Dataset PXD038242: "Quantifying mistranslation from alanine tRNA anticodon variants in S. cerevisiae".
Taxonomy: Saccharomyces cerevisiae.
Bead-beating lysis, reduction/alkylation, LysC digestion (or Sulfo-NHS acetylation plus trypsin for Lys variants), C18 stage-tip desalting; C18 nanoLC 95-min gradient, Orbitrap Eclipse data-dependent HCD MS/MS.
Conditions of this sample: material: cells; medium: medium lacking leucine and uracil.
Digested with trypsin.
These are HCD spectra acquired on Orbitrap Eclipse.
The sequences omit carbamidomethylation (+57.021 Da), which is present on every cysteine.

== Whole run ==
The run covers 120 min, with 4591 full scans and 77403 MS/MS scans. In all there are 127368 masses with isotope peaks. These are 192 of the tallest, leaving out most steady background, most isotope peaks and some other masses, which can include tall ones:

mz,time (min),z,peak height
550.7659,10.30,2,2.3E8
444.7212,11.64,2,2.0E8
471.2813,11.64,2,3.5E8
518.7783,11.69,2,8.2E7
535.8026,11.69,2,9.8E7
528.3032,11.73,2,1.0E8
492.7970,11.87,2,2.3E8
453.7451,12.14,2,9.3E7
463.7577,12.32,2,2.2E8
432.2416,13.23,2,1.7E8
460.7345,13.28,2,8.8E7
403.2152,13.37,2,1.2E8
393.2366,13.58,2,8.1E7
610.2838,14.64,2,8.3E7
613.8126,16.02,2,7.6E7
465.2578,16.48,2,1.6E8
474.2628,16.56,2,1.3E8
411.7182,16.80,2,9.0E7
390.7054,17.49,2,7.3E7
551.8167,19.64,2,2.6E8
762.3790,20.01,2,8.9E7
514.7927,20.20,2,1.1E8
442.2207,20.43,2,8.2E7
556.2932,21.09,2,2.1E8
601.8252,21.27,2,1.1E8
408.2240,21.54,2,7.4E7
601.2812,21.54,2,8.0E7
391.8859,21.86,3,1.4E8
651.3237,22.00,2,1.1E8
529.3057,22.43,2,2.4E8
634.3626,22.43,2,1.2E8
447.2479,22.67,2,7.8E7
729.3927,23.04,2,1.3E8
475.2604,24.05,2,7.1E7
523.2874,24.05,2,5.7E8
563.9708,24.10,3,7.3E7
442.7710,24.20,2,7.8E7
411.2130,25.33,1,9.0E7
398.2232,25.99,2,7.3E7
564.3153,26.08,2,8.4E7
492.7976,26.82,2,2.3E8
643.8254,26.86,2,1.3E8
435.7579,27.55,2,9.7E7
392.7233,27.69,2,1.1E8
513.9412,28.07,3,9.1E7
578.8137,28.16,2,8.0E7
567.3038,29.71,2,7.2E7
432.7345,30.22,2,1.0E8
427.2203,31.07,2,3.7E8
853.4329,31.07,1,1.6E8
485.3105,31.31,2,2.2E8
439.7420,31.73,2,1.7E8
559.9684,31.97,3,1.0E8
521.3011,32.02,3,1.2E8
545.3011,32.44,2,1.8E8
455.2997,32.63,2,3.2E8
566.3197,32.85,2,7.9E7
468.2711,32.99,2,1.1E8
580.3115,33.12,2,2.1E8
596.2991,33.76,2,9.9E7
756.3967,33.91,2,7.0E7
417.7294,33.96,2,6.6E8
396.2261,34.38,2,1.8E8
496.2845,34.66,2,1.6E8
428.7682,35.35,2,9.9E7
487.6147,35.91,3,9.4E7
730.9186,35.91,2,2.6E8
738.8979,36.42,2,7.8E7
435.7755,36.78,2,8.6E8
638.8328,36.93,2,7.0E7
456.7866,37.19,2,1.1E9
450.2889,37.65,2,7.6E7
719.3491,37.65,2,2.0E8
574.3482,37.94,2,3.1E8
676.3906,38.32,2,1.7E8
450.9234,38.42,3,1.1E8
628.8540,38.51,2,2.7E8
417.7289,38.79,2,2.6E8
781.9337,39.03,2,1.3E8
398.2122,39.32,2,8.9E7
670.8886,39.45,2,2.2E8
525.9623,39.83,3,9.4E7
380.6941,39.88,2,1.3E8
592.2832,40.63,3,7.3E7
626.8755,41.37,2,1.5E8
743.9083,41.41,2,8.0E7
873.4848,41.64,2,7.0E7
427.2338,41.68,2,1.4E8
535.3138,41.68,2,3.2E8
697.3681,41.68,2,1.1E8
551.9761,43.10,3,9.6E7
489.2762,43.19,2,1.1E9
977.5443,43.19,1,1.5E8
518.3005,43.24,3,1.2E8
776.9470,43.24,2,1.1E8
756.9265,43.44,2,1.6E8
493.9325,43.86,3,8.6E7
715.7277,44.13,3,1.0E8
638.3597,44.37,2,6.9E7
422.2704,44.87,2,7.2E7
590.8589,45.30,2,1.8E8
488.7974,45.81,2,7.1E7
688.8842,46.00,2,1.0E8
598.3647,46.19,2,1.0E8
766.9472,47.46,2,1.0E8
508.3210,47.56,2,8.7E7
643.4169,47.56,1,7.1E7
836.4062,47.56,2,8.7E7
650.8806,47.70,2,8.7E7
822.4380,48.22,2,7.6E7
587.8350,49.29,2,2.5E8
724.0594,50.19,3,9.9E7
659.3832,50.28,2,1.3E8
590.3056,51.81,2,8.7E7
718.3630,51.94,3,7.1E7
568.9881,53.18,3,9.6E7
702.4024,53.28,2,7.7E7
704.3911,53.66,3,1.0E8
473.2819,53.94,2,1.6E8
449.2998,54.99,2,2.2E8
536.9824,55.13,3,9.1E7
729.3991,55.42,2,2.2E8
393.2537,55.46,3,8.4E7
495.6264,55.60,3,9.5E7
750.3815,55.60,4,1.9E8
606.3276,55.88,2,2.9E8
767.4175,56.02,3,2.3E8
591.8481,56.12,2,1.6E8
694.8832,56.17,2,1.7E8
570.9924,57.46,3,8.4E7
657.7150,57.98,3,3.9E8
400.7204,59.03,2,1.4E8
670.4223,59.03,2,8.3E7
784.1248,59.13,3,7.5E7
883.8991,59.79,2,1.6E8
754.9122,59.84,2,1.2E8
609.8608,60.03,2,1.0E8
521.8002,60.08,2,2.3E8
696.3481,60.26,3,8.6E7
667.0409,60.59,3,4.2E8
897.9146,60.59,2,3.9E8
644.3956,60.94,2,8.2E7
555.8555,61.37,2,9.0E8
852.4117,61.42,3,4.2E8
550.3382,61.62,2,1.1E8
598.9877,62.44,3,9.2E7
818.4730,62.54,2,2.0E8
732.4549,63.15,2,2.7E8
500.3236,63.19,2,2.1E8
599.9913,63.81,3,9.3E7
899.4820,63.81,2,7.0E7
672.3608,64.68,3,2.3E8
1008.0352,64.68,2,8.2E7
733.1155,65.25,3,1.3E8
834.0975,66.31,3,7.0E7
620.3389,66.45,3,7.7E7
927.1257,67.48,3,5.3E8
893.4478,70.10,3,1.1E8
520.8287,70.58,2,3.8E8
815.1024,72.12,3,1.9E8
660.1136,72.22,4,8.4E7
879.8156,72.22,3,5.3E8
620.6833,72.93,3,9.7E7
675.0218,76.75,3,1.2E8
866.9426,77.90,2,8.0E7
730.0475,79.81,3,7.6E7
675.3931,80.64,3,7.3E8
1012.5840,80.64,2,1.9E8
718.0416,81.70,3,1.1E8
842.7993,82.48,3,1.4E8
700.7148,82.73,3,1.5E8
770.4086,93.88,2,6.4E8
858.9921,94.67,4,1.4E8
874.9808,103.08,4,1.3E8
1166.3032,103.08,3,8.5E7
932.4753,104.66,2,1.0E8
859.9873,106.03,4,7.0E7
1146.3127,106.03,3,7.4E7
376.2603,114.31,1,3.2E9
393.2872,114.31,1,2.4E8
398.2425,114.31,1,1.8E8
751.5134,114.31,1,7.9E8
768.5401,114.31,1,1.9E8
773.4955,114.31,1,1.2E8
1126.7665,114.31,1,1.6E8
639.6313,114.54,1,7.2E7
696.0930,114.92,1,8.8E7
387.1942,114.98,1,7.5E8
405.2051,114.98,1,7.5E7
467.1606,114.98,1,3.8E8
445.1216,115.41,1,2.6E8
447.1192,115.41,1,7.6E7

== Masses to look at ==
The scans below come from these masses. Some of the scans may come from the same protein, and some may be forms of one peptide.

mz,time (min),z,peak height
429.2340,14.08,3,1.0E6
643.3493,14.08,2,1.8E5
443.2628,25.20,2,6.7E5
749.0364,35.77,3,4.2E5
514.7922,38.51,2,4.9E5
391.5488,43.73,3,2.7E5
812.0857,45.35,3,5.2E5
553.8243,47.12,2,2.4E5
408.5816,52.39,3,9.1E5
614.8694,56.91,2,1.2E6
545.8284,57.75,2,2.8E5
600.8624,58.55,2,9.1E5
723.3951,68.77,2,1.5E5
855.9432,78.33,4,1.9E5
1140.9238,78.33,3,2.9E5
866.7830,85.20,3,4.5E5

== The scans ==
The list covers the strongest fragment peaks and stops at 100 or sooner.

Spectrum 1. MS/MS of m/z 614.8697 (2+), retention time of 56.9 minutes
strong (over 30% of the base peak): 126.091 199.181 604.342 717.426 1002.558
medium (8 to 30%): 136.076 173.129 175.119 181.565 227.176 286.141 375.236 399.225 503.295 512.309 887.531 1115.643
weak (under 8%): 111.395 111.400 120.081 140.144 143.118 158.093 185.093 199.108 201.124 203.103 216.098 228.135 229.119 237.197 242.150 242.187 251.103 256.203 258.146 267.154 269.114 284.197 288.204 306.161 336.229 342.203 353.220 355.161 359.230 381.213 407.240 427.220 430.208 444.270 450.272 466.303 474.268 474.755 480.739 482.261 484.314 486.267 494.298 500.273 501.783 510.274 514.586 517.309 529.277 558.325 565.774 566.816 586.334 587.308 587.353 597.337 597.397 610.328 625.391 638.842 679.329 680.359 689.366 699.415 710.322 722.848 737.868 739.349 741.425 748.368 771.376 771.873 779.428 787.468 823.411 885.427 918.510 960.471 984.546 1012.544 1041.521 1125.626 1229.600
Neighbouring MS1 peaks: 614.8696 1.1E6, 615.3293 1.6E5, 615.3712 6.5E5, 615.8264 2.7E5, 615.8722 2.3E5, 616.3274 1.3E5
Top candidate: LLDK(ac)ITQSIR (confidence 99%)
What each peak is:
1002.558	y8
604.342	y5
717.426	y6
199.181	a2
126.091	immonium K(ac)-NH3
887.531	y7
399.225	int(LDK(ac))
286.141	int(DK(ac))
227.176	b2
175.119	y1
512.309	b4
503.295	y4
375.236	y3
1115.643	y9
173.129	int(SI-CO)
201.124	int(SI)
342.203	b3
288.204	y2
558.325	y9²⁺
256.203	int(K(ac)I-CO)
444.270	y7²⁺
984.546	y8-H2O
501.783	y8²⁺
229.119	int(LD)
625.391	b5
486.267	y4-NH3
500.273	int(DK(ac)IT)
284.197	int(K(ac)I)
258.146	int(DK(ac)-CO)
143.118	immonium K(ac)
484.314	a4
597.397	a5
699.415	y6-H2O
494.298	b4-H2O
216.098	int(QS)
158.093	y1-NH3
586.334	y5-H2O

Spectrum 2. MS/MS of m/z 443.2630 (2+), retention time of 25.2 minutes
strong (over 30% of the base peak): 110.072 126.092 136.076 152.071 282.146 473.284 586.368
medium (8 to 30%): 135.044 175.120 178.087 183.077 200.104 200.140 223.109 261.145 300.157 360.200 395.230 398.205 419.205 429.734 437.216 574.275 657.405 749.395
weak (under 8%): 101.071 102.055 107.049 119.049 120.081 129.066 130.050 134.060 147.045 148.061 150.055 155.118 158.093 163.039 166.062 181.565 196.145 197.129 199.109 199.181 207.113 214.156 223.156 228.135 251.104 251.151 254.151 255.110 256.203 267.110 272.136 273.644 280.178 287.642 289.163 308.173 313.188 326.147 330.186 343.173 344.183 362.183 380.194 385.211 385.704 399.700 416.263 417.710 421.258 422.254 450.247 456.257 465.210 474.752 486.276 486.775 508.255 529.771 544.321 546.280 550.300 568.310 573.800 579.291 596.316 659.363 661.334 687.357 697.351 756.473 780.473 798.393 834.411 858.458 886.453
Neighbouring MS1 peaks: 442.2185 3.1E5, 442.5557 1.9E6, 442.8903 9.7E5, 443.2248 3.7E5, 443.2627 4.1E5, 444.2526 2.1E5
Top candidate: EK(ac)LLANR (confidence 99%)
What each peak is:
586.368	y5
126.092	immonium K(ac)-NH3
473.284	y4
282.146	b2-H2O
360.200	y3
175.120	y1
300.157	b2
395.230	b3-H2O
272.136	y2-NH3
343.173	y3-NH3
289.163	y2
102.055	a1
456.257	y4-NH3
158.093	y1-NH3
756.473	y6

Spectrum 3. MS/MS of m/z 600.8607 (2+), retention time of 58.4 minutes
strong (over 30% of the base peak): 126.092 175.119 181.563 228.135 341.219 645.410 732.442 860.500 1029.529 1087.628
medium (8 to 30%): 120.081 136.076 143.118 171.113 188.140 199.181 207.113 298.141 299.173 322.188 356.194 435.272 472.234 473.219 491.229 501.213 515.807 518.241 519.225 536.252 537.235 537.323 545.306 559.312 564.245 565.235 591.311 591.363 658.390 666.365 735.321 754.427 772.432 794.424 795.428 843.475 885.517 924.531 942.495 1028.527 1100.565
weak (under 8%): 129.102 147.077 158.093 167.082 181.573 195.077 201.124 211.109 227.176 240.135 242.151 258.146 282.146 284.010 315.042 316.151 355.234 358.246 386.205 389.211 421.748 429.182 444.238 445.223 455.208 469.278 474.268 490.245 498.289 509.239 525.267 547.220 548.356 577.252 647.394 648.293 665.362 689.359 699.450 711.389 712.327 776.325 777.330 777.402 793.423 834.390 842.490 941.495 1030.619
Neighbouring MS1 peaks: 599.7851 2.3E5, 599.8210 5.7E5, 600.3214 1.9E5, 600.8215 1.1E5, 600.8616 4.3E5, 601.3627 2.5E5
Top candidate: IGK(ac)QSPLLFR (confidence 99%)
What each peak is:
860.500	y7
732.442	y6
126.092	immonium K(ac)-NH3
645.410	y5
1087.628	y9
341.219	b3
175.119	y1
322.188	y2
143.118	a2
171.113	b2
843.475	y7-NH3
120.081	immonium F
435.272	y3
515.807	y8²⁺
356.194	int(GK(ac)Q)
842.490	y7-H2O
469.278	b4
158.093	y1-NH3
548.356	y4
386.205	int(K(ac)QS)
421.748	y7-H2O²⁺

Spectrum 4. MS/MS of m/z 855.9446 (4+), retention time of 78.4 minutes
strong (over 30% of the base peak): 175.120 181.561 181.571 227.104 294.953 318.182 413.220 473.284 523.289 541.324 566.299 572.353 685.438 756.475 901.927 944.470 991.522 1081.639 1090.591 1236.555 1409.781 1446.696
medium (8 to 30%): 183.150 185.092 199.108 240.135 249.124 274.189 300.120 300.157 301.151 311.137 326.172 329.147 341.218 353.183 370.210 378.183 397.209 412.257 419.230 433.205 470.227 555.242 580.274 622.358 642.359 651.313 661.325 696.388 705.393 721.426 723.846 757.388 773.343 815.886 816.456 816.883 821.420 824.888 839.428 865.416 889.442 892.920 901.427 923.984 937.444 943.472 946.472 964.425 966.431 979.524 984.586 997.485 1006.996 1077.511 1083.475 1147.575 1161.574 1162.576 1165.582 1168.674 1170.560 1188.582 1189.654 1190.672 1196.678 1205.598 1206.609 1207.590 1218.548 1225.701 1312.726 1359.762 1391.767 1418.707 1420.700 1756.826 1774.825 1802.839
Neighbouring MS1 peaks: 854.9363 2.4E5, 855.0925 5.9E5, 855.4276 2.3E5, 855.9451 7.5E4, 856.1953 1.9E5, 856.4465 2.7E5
Top candidate: FTFK(ac)PSDPSEGAHTSK(ac)PLPSGSPEVALVNLAR (confidence 40%)
What each peak is:
1081.639	y10
756.475	y7
1409.781	y14
685.438	y6
566.299	b4
572.353	y5
541.324	y10²⁺
473.284	y4
901.927	b16²⁺ iso1
175.120	y1
984.586	y9
901.427	b16²⁺
705.393	y14²⁺
329.147	int(PSGS)
326.172	int(PEV)
865.416	b7
892.920	b16-NH3²⁺
378.183	b3-H2O
300.157	int(EVA)
1312.726	y13
1225.701	y12
397.209	int(PEVA)
1391.767	y14-H2O
249.124	b2
555.242	int(PSGSPE)
433.205	b7²⁺
419.230	int(TFK(ac))
1170.560	b22²⁺
470.227	int(K(ac)PSD)
1168.674	y11
997.485	b18-H2O²⁺
300.120	int(PSD)
696.388	y14-H2O²⁺

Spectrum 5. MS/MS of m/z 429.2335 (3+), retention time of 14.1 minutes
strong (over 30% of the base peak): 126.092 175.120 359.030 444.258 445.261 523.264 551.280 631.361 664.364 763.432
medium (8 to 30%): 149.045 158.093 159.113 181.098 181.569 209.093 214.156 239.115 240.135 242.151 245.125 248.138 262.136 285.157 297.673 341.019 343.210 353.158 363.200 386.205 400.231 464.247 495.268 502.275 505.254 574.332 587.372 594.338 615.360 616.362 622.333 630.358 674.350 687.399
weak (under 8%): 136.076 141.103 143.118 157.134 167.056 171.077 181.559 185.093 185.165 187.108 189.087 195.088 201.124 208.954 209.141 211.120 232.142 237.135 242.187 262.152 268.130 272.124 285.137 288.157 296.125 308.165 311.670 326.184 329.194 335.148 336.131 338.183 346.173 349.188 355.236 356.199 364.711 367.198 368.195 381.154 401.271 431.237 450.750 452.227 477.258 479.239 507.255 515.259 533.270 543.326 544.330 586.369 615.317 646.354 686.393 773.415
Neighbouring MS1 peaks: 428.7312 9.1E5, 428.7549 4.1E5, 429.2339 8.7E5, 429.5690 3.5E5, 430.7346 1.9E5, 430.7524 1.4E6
Top candidate: K(ac)NTHVISTTSR (confidence 95%)
What each peak is:
551.280	y5
126.092	immonium K(ac)-NH3
664.364	y6
523.264	b4
175.120	y1
763.432	y7
495.268	a4
464.247	y4
622.333	b5
386.205	b3
363.200	y3
594.338	a5
262.136	b4²⁺
285.157	b2
158.093	y1-NH3
245.125	y2-NH3
505.254	b4-H2O
353.158	int(NTH)
450.750	y8²⁺
346.173	y3-NH3
533.270	y5-H2O
262.152	y2
646.354	y6-H2O
368.195	b3-H2O
143.118	a1
311.670	b5²⁺
268.130	b2-NH3
335.148	int(NTH-H2O)
452.227	int(NTHV)
338.183	int(THV)
185.093	b3-NH3²⁺
Probable second peptide in the scan: EPSVTPAR [z=2] - y3 343.210, y4 444.258, y5 543.326, y6 630.358

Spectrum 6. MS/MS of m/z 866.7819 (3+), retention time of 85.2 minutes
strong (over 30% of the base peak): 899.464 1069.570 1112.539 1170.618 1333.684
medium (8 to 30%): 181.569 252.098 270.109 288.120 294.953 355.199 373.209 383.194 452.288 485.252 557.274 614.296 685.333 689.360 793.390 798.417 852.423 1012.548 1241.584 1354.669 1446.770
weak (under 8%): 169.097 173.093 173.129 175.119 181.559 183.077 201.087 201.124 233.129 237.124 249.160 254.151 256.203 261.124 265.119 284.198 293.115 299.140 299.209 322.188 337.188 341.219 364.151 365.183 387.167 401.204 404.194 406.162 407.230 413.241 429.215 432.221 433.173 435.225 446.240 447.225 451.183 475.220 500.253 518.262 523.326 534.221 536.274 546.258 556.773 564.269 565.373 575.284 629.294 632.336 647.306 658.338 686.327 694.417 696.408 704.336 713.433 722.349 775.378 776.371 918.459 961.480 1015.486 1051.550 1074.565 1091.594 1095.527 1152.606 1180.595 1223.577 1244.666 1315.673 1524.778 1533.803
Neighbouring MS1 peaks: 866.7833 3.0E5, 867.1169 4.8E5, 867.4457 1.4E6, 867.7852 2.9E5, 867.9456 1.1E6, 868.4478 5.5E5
Top candidate: EFQK(ac)FAPALK(ac)IEPYYGSLQER (confidence 90%)
What each peak is:
1112.539	y9
1241.584	y10
852.423	y7
689.360	y6
793.390	b6
557.274	b4-H2O
1354.669	y11
452.288	int(PALK(ac))
175.119	y1
1074.565	b9
704.336	b5-H2O
556.773	y9²⁺
1015.486	y8
722.349	b5
575.284	b4
775.378	b6-H2O
694.417	int(PALK(ac)IE)
961.480	b8
1223.577	y10-H2O
632.336	y5
387.167	b3-H2O
565.373	int(PALK(ac)I)
1152.606	y19-H2O²⁺
446.240	int(FQK(ac))
1524.778	y12
1244.666	b10
432.221	y3
413.241	int(K(ac)IE)

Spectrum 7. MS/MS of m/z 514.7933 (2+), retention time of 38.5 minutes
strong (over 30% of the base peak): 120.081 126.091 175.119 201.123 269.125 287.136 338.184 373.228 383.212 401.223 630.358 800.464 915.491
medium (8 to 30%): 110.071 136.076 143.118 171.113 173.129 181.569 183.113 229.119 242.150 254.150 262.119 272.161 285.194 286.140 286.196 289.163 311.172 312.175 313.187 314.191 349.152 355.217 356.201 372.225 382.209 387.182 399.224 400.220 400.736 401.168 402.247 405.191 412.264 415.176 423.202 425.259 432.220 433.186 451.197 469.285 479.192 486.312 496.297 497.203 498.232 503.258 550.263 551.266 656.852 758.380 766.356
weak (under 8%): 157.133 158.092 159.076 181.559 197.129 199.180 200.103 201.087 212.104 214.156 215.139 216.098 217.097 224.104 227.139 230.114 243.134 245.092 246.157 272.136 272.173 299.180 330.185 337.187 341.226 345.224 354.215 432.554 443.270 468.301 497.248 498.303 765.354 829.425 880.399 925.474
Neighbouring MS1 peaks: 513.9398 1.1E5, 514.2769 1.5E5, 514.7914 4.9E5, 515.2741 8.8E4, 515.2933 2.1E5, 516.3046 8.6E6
Top candidate: LDK(ac)DIINR (confidence 99%)
What each peak is:
126.091	immonium K(ac)-NH3
630.358	y5
915.491	y7
800.464	y6
175.119	y1
201.123	a2
402.247	y3
289.163	y2
399.224	b3
143.118	immonium K(ac)
400.736	y6²⁺
229.119	b2
401.168	int(DK(ac)D)
158.092	y1-NH3
272.136	y2-NH3
498.303	y4-NH3

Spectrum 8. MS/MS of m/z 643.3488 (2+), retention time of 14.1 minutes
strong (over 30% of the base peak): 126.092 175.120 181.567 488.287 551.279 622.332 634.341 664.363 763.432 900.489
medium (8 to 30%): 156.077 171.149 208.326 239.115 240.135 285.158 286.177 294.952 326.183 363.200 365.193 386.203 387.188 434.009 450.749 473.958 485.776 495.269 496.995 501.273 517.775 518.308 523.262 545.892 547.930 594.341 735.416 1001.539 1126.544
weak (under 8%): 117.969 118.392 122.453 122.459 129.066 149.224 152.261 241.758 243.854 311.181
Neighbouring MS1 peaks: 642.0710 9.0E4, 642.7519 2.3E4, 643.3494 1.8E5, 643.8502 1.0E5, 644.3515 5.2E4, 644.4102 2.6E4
The same neutral mass as scan 5, at another charge and at about the same time. The peaks in common include that scan's b4, b5, y1, y3, y5, y6, y7 and y8²⁺.
Top candidate: K(ac)NTHVISTTSR (confidence 99%)
What each peak is:
664.363	y6
763.432	y7
126.092	immonium K(ac)-NH3
900.489	y8
551.279	y5
622.332	b5
175.120	y1
634.341	p-H2O²⁺
523.262	b4
1001.539	y9
285.158	b2
594.341	a5
239.115	int(TH)
495.269	a4
450.749	y8²⁺
363.200	y3
501.273	y9²⁺
735.416	b6
386.203	b3

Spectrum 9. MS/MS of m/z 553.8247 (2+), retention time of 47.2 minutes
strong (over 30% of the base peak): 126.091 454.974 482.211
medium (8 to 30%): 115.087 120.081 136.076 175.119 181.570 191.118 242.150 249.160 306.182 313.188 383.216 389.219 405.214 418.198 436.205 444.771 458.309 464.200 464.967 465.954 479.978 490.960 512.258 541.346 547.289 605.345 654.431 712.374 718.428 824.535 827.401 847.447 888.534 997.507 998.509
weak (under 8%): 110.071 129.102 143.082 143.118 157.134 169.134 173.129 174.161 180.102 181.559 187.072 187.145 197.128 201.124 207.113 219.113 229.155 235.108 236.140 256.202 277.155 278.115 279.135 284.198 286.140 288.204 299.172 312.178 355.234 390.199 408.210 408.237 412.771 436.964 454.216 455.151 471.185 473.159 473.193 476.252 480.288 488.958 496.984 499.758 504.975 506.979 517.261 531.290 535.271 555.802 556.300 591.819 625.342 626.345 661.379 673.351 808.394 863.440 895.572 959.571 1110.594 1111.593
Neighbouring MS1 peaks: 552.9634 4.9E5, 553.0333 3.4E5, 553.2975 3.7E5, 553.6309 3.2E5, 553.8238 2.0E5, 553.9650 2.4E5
Top candidate: FAK(ac)LM(ox)K(ac)IR (confidence 90%)
What each peak is:
126.091	immonium K(ac)-NH3
718.428	y5
175.119	y1
120.081	immonium F
389.219	b3
654.431	y5-CH4SO
888.534	y6
605.345	y4
191.118	a2
444.771	y6²⁺
541.346	y4-CH4SO
824.535	y6-CH4SO
458.309	y3
143.118	immonium K(ac)
959.571	y7
288.204	y2
219.113	b2
412.771	y6-CH4SO²⁺
895.572	y7-CH4SO
480.288	y7²⁺

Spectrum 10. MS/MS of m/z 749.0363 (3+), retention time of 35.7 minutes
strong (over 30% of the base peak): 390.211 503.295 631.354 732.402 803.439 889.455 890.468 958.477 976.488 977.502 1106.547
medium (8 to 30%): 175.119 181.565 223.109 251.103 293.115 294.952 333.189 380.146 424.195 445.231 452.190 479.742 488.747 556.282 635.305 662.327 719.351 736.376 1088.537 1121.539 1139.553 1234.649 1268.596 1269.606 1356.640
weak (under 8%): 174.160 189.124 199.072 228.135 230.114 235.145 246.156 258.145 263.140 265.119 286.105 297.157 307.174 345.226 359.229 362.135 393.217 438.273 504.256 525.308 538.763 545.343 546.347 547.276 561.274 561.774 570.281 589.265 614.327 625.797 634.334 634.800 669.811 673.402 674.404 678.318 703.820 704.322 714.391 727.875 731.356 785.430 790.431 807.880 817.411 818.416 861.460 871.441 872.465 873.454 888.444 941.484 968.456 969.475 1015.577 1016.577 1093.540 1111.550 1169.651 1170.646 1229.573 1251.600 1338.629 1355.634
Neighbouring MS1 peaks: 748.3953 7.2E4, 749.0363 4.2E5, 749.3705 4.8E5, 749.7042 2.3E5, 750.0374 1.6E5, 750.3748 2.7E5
Top candidate: ADQHPIGK(ac)SYESSATQLGSAR (confidence 99%)
What each peak is:
977.502	y10
732.402	y7
890.468	y9
390.211	y4
803.439	y8
889.455	b8
503.295	y5
976.488	b9
631.354	y6
1106.547	y11
958.477	b9-H2O
452.190	b4
223.109	int(SY-CO)
1269.606	y12
662.327	b6
479.742	b9-H2O²⁺
1268.596	b11
1088.537	y11-H2O
488.747	b9²⁺
175.119	y1
1139.553	b10
380.146	int(SYE)
293.115	int(YE)
333.189	y3
424.195	a4
635.305	y12²⁺
1121.539	b10-H2O
1356.640	y13
719.351	b7
251.103	int(SY)
445.231	b8²⁺
614.327	y6-NH3
246.156	y2
873.454	y9-NH3
634.800	b11²⁺
625.797	b11-H2O²⁺
230.114	int(TQ)
872.465	y9-H2O
785.430	y8-H2O
561.774	b10-H2O²⁺ iso1
228.135	int(GK(ac))
265.119	int(YE-CO)
1355.634	b12
570.281	b10²⁺
888.444	y17-H2O²⁺
678.318	b12²⁺
861.460	a8
561.274	b10-H2O²⁺
634.334	a6
307.174	y6-H2O²⁺
1111.550	a10
438.273	int(PIGK(ac))
362.135	int(SYE-H2O)
714.391	y7-H2O
871.441	b8-H2O
525.308	int(PIGK(ac)S)
1251.600	y12-H2O
258.145	int(K(ac)S)
393.217	y8-H2O²⁺
1338.629	y13-H2O
807.880	b15²⁺

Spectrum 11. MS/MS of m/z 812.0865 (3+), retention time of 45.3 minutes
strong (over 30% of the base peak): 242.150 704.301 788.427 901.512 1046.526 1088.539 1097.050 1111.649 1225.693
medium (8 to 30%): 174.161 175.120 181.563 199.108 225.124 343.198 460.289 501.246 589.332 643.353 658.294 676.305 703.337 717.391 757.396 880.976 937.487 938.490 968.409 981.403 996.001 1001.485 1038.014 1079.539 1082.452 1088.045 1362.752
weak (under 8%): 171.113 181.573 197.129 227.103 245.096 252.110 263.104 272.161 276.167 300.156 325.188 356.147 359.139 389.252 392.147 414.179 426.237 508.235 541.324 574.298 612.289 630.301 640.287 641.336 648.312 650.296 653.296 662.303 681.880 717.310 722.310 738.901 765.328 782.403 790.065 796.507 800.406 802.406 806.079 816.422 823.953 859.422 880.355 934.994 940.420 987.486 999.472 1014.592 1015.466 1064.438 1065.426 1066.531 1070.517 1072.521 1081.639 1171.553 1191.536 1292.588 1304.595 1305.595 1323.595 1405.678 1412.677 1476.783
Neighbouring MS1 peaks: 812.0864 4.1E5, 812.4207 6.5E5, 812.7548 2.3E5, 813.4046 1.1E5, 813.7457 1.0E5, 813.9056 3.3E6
Top candidate: AK(ac)TTDDNK(ac)NHNPLLAQEAITR (confidence 90%)
What each peak is:
1097.050	y19²⁺
1111.649	y10
242.150	b2
788.427	y7
1046.526	y18²⁺
901.512	y8
1088.539	y19-NH3²⁺
1225.693	y11
938.490	y16²⁺
343.198	b3
717.391	y6
996.001	y17²⁺
225.124	b2-NH3
1088.045	y19-H2O²⁺
880.976	y15²⁺
1362.752	y12
175.120	y1
1038.014	y18-NH3²⁺
589.332	y5
460.289	y4
987.486	y17-NH3²⁺
1014.592	y9
1476.783	y13
653.296	b11-H2O²⁺
662.303	b11²⁺
272.161	int(K(ac)T)
325.188	b3-H2O
806.079	p-H2O³⁺
1305.595	b11-H2O
276.167	y2
426.237	b4-H2O
1323.595	b11
738.901	y13²⁺
252.110	int(NH)
681.880	y12²⁺
1191.536	b10-H2O
389.252	y3
823.953	y14²⁺

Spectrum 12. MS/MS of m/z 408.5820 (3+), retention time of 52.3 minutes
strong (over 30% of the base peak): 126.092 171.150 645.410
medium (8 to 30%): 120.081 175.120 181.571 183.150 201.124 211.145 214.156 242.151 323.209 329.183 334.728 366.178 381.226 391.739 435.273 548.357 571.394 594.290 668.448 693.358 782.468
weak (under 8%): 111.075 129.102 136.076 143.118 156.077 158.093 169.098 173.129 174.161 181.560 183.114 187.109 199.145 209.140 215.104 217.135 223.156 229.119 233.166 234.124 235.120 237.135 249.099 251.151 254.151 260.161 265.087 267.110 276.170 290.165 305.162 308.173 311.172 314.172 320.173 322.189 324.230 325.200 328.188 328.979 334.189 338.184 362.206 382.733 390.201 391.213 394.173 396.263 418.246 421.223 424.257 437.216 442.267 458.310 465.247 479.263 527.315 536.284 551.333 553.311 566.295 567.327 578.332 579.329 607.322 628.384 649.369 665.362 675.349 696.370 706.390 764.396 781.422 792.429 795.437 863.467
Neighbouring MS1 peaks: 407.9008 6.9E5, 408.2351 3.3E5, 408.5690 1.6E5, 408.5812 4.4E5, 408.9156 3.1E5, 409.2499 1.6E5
Top candidate: K(ac)ASLHPLLFR (confidence 99%)
What each peak is:
645.410	y5
126.092	immonium K(ac)-NH3
548.357	y4
435.273	y3
214.156	a2
175.120	y1
120.081	immonium F
242.151	b2
329.183	b3
391.739	y6²⁺
323.209	y5²⁺
782.468	y6
338.184	int(SLH)
320.173	int(SLH-H2O)
527.315	y9²⁺
311.172	b3-H2O
305.162	y2-NH3
628.384	y5-NH3
322.189	y2
551.333	a5
324.230	int(PLL)
579.329	b5
143.118	a1
158.093	y1-NH3
290.165	b5²⁺
418.246	y3-NH3
424.257	b4-H2O
442.267	b4

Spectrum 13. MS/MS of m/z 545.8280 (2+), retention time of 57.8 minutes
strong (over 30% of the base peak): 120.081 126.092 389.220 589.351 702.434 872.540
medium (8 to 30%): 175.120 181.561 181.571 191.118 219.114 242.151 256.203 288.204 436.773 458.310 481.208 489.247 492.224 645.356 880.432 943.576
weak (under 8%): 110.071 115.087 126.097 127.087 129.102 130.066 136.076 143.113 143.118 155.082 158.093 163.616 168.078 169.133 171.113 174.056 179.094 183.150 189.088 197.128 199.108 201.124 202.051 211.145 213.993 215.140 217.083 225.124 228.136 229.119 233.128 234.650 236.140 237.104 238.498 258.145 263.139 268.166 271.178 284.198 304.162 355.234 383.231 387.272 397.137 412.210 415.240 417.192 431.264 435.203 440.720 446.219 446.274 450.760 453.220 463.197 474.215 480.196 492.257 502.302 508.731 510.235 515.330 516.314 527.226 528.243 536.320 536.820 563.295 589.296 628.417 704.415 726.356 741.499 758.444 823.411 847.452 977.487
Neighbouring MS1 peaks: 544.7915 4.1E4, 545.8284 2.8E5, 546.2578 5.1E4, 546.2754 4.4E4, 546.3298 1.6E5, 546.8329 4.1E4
Against scan 9, the neutral mass is about 15.99 Da lighter. Shared peaks include scan 9's b2, b3, y1, y2 and y3. Moved by the same mass, divided by the ion's charge: that scan's y4 to 589.351, y5 to 702.434, y6 to 872.540, y6²⁺ to 436.773, y7 to 943.576.
Top candidate: FAK(ac)LMK(ac)IR (confidence 90%)
What each peak is:
702.434	y5
589.351	y4
126.092	immonium K(ac)-NH3
872.540	y6
389.220	b3
120.081	immonium F
191.118	a2
175.120	y1
943.576	y7
458.310	y3
242.151	int(AK(ac))
256.203	int(K(ac)L-CO)
436.773	y6²⁺
288.204	y2
219.114	b2
284.198	int(K(ac)L)
143.118	immonium K(ac)
502.302	b4
415.240	int(K(ac)LM)
355.234	int(AK(ac)L)
536.820	p-H2O²⁺
271.178	y2-NH3
158.093	y1-NH3

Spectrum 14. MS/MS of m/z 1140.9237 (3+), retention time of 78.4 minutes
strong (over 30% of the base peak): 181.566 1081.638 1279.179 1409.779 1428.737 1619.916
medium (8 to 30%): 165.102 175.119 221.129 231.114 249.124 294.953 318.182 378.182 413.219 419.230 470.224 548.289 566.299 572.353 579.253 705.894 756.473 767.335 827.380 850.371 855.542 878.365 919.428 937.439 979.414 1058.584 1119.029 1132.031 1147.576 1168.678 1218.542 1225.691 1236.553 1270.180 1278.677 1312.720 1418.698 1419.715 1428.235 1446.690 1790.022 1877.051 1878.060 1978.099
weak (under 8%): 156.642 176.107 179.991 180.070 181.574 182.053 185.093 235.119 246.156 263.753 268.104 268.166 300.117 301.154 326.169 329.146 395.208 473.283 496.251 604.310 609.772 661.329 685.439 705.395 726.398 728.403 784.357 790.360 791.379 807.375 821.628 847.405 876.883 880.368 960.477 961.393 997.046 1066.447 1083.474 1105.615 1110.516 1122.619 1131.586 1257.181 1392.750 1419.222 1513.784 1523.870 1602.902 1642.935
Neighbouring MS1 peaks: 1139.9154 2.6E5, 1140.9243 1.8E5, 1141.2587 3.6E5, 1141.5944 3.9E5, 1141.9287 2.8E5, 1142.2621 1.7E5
Top candidate: FTFK(ac)PSDPSEGAHTSK(ac)PLPSGSPEVALVNLAR (confidence 90%)
What each peak is:
1409.779	y14
1619.916	y16
1428.737	y28²⁺ iso1
1279.179	y25²⁺ iso1
1081.638	y10
1278.677	y25²⁺
1428.235	y28²⁺
378.182	b3-H2O
318.182	int(FK(ac))
1878.060	y18 iso1
249.124	b2
1419.715	y28-NH3²⁺
756.473	y7
231.114	b2-H2O
855.542	y8
1225.691	y12
1978.099	y19
566.299	b4
1790.022	y17
1218.542	b11-NH3
175.119	y1
221.129	a2
1877.051	y18
419.230	int(TFK(ac))
579.253	int(PSEGAH)
1312.720	y13
572.353	y5
470.224	int(K(ac)PSD)
1168.678	y11
705.894	y14²⁺ iso1
548.289	b4-H2O
473.283	y4
1392.750	y14-NH3
705.395	y14²⁺
685.439	y6
1419.222	y28-H2O²⁺
185.093	int(PS)
609.772	b11-NH3²⁺
1602.902	y16-NH3
496.251	int(HTSK(ac))
268.166	int(K(ac)P)
847.405	b7-H2O
329.146	int(PSGS)
246.156	y2
326.169	int(PEV)
300.117	int(PSD)

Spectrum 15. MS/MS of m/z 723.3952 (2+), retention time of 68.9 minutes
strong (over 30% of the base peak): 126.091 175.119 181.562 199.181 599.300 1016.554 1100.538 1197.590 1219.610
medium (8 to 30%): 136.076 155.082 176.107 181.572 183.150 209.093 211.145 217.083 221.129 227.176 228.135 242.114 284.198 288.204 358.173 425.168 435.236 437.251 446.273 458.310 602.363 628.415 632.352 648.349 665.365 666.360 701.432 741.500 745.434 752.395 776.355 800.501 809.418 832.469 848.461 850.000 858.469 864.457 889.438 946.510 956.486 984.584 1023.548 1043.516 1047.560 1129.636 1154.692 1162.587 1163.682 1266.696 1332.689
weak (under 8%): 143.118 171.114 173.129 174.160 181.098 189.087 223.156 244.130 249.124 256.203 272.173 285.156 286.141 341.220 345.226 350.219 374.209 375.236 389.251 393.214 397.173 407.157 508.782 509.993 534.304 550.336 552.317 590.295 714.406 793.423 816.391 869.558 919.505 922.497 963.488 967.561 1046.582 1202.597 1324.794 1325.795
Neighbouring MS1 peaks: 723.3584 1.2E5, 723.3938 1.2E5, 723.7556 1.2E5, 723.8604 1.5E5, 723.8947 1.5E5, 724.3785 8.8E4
Top candidate: ILGDTNSIWALSR (confidence 99%)
What each peak is:
1219.610	y11
175.119	y1
199.181	a2
632.352	y5
946.510	y8
1047.560	y9
832.469	y7
745.434	y6
227.176	b2
284.198	b3
1162.587	y10
446.273	y4
1332.689	y12
375.236	y3
256.203	a3
286.141	int(LGD)

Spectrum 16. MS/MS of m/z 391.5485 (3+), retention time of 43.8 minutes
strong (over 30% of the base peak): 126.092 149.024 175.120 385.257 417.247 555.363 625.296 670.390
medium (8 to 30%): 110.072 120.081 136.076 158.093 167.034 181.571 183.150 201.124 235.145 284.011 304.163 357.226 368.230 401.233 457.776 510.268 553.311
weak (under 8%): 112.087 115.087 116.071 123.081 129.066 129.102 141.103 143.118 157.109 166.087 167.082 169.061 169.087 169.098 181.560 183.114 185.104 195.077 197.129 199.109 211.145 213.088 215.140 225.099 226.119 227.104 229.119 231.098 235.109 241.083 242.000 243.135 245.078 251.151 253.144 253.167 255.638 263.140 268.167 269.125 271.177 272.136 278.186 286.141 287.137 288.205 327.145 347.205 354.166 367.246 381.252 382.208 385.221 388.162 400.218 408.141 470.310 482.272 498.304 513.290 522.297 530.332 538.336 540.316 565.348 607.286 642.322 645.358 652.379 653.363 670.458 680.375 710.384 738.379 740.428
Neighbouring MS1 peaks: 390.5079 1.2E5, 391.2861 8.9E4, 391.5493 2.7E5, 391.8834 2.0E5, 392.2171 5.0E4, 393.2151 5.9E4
Top candidate: EELRDILER (confidence 99%)
What each peak is:
175.120	y1
417.247	y3
625.296	b5-H2O
304.163	y2
457.776	y7²⁺
401.233	y6²⁺
510.268	b4-H2O
158.093	y1-NH3
385.221	int(LRD)
645.358	y5
522.297	y8²⁺
287.137	y2-NH3
241.083	b2-H2O
530.332	y4
255.638	b4-H2O²⁺
231.098	a2
112.087	immonium R-NH3
498.304	int(LRDI)
157.109	y1-H2O
738.379	b6-H2O
400.218	y3-NH3
354.166	b3-H2O
513.290	y8-H2O²⁺

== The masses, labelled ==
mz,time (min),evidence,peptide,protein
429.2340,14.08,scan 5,K(ac)NTHVISTTSR,FUN30
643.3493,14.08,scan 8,K(ac)NTHVISTTSR,FUN30
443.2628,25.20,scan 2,EK(ac)LLANR,FUN30
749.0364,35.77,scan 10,ADQHPIGK(ac)SYESSATQLGSAR,FUN30
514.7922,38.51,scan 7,LDK(ac)DIINR,MSH3
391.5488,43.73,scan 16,EELRDILER,FUN30
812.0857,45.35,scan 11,AK(ac)TTDDNK(ac)NHNPLLAQEAITR,FUN30
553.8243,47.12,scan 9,FAK(ac)LM(ox)K(ac)IR,FUN30
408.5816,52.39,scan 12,K(ac)ASLHPLLFR,FUN30
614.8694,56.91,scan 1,LLDK(ac)ITQSIR,FUN30
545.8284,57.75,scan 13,FAK(ac)LMK(ac)IR,FUN30
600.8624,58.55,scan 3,IGK(ac)QSPLLFR,MSH3
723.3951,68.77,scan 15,ILGDTNSIWALSR,MSH3
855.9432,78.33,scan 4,FTFK(ac)PSDPSEGAHTSK(ac)PLPSGSPEVALVNLAR (only a guess),"FUN30, if the peptide is right"
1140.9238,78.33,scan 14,FTFK(ac)PSDPSEGAHTSK(ac)PLPSGSPEVALVNLAR,FUN30
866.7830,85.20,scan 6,EFQK(ac)FAPALK(ac)IEPYYGSLQER,FUN30

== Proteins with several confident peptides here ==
- Scans 1, 2, 5, 6, 8, 9, 10, 11, 12, 13, 14 and 16: 10 peptides of ATP-dependent helicase FUN30 (FUN30, P31380). These scans cover residues 49-80, 214-241, 353-362, 539-549, 638-667, 716-723, 769-789 and 873-882 of its 1131 residues. Scan 4 may belong here too.
- Scans 3, 7 and 15: 3 peptides of DNA mismatch repair protein MSH3 (MSH3, P25336). These scans cover residues 271-283, 552-561 and 963-970 of its 1018 residues.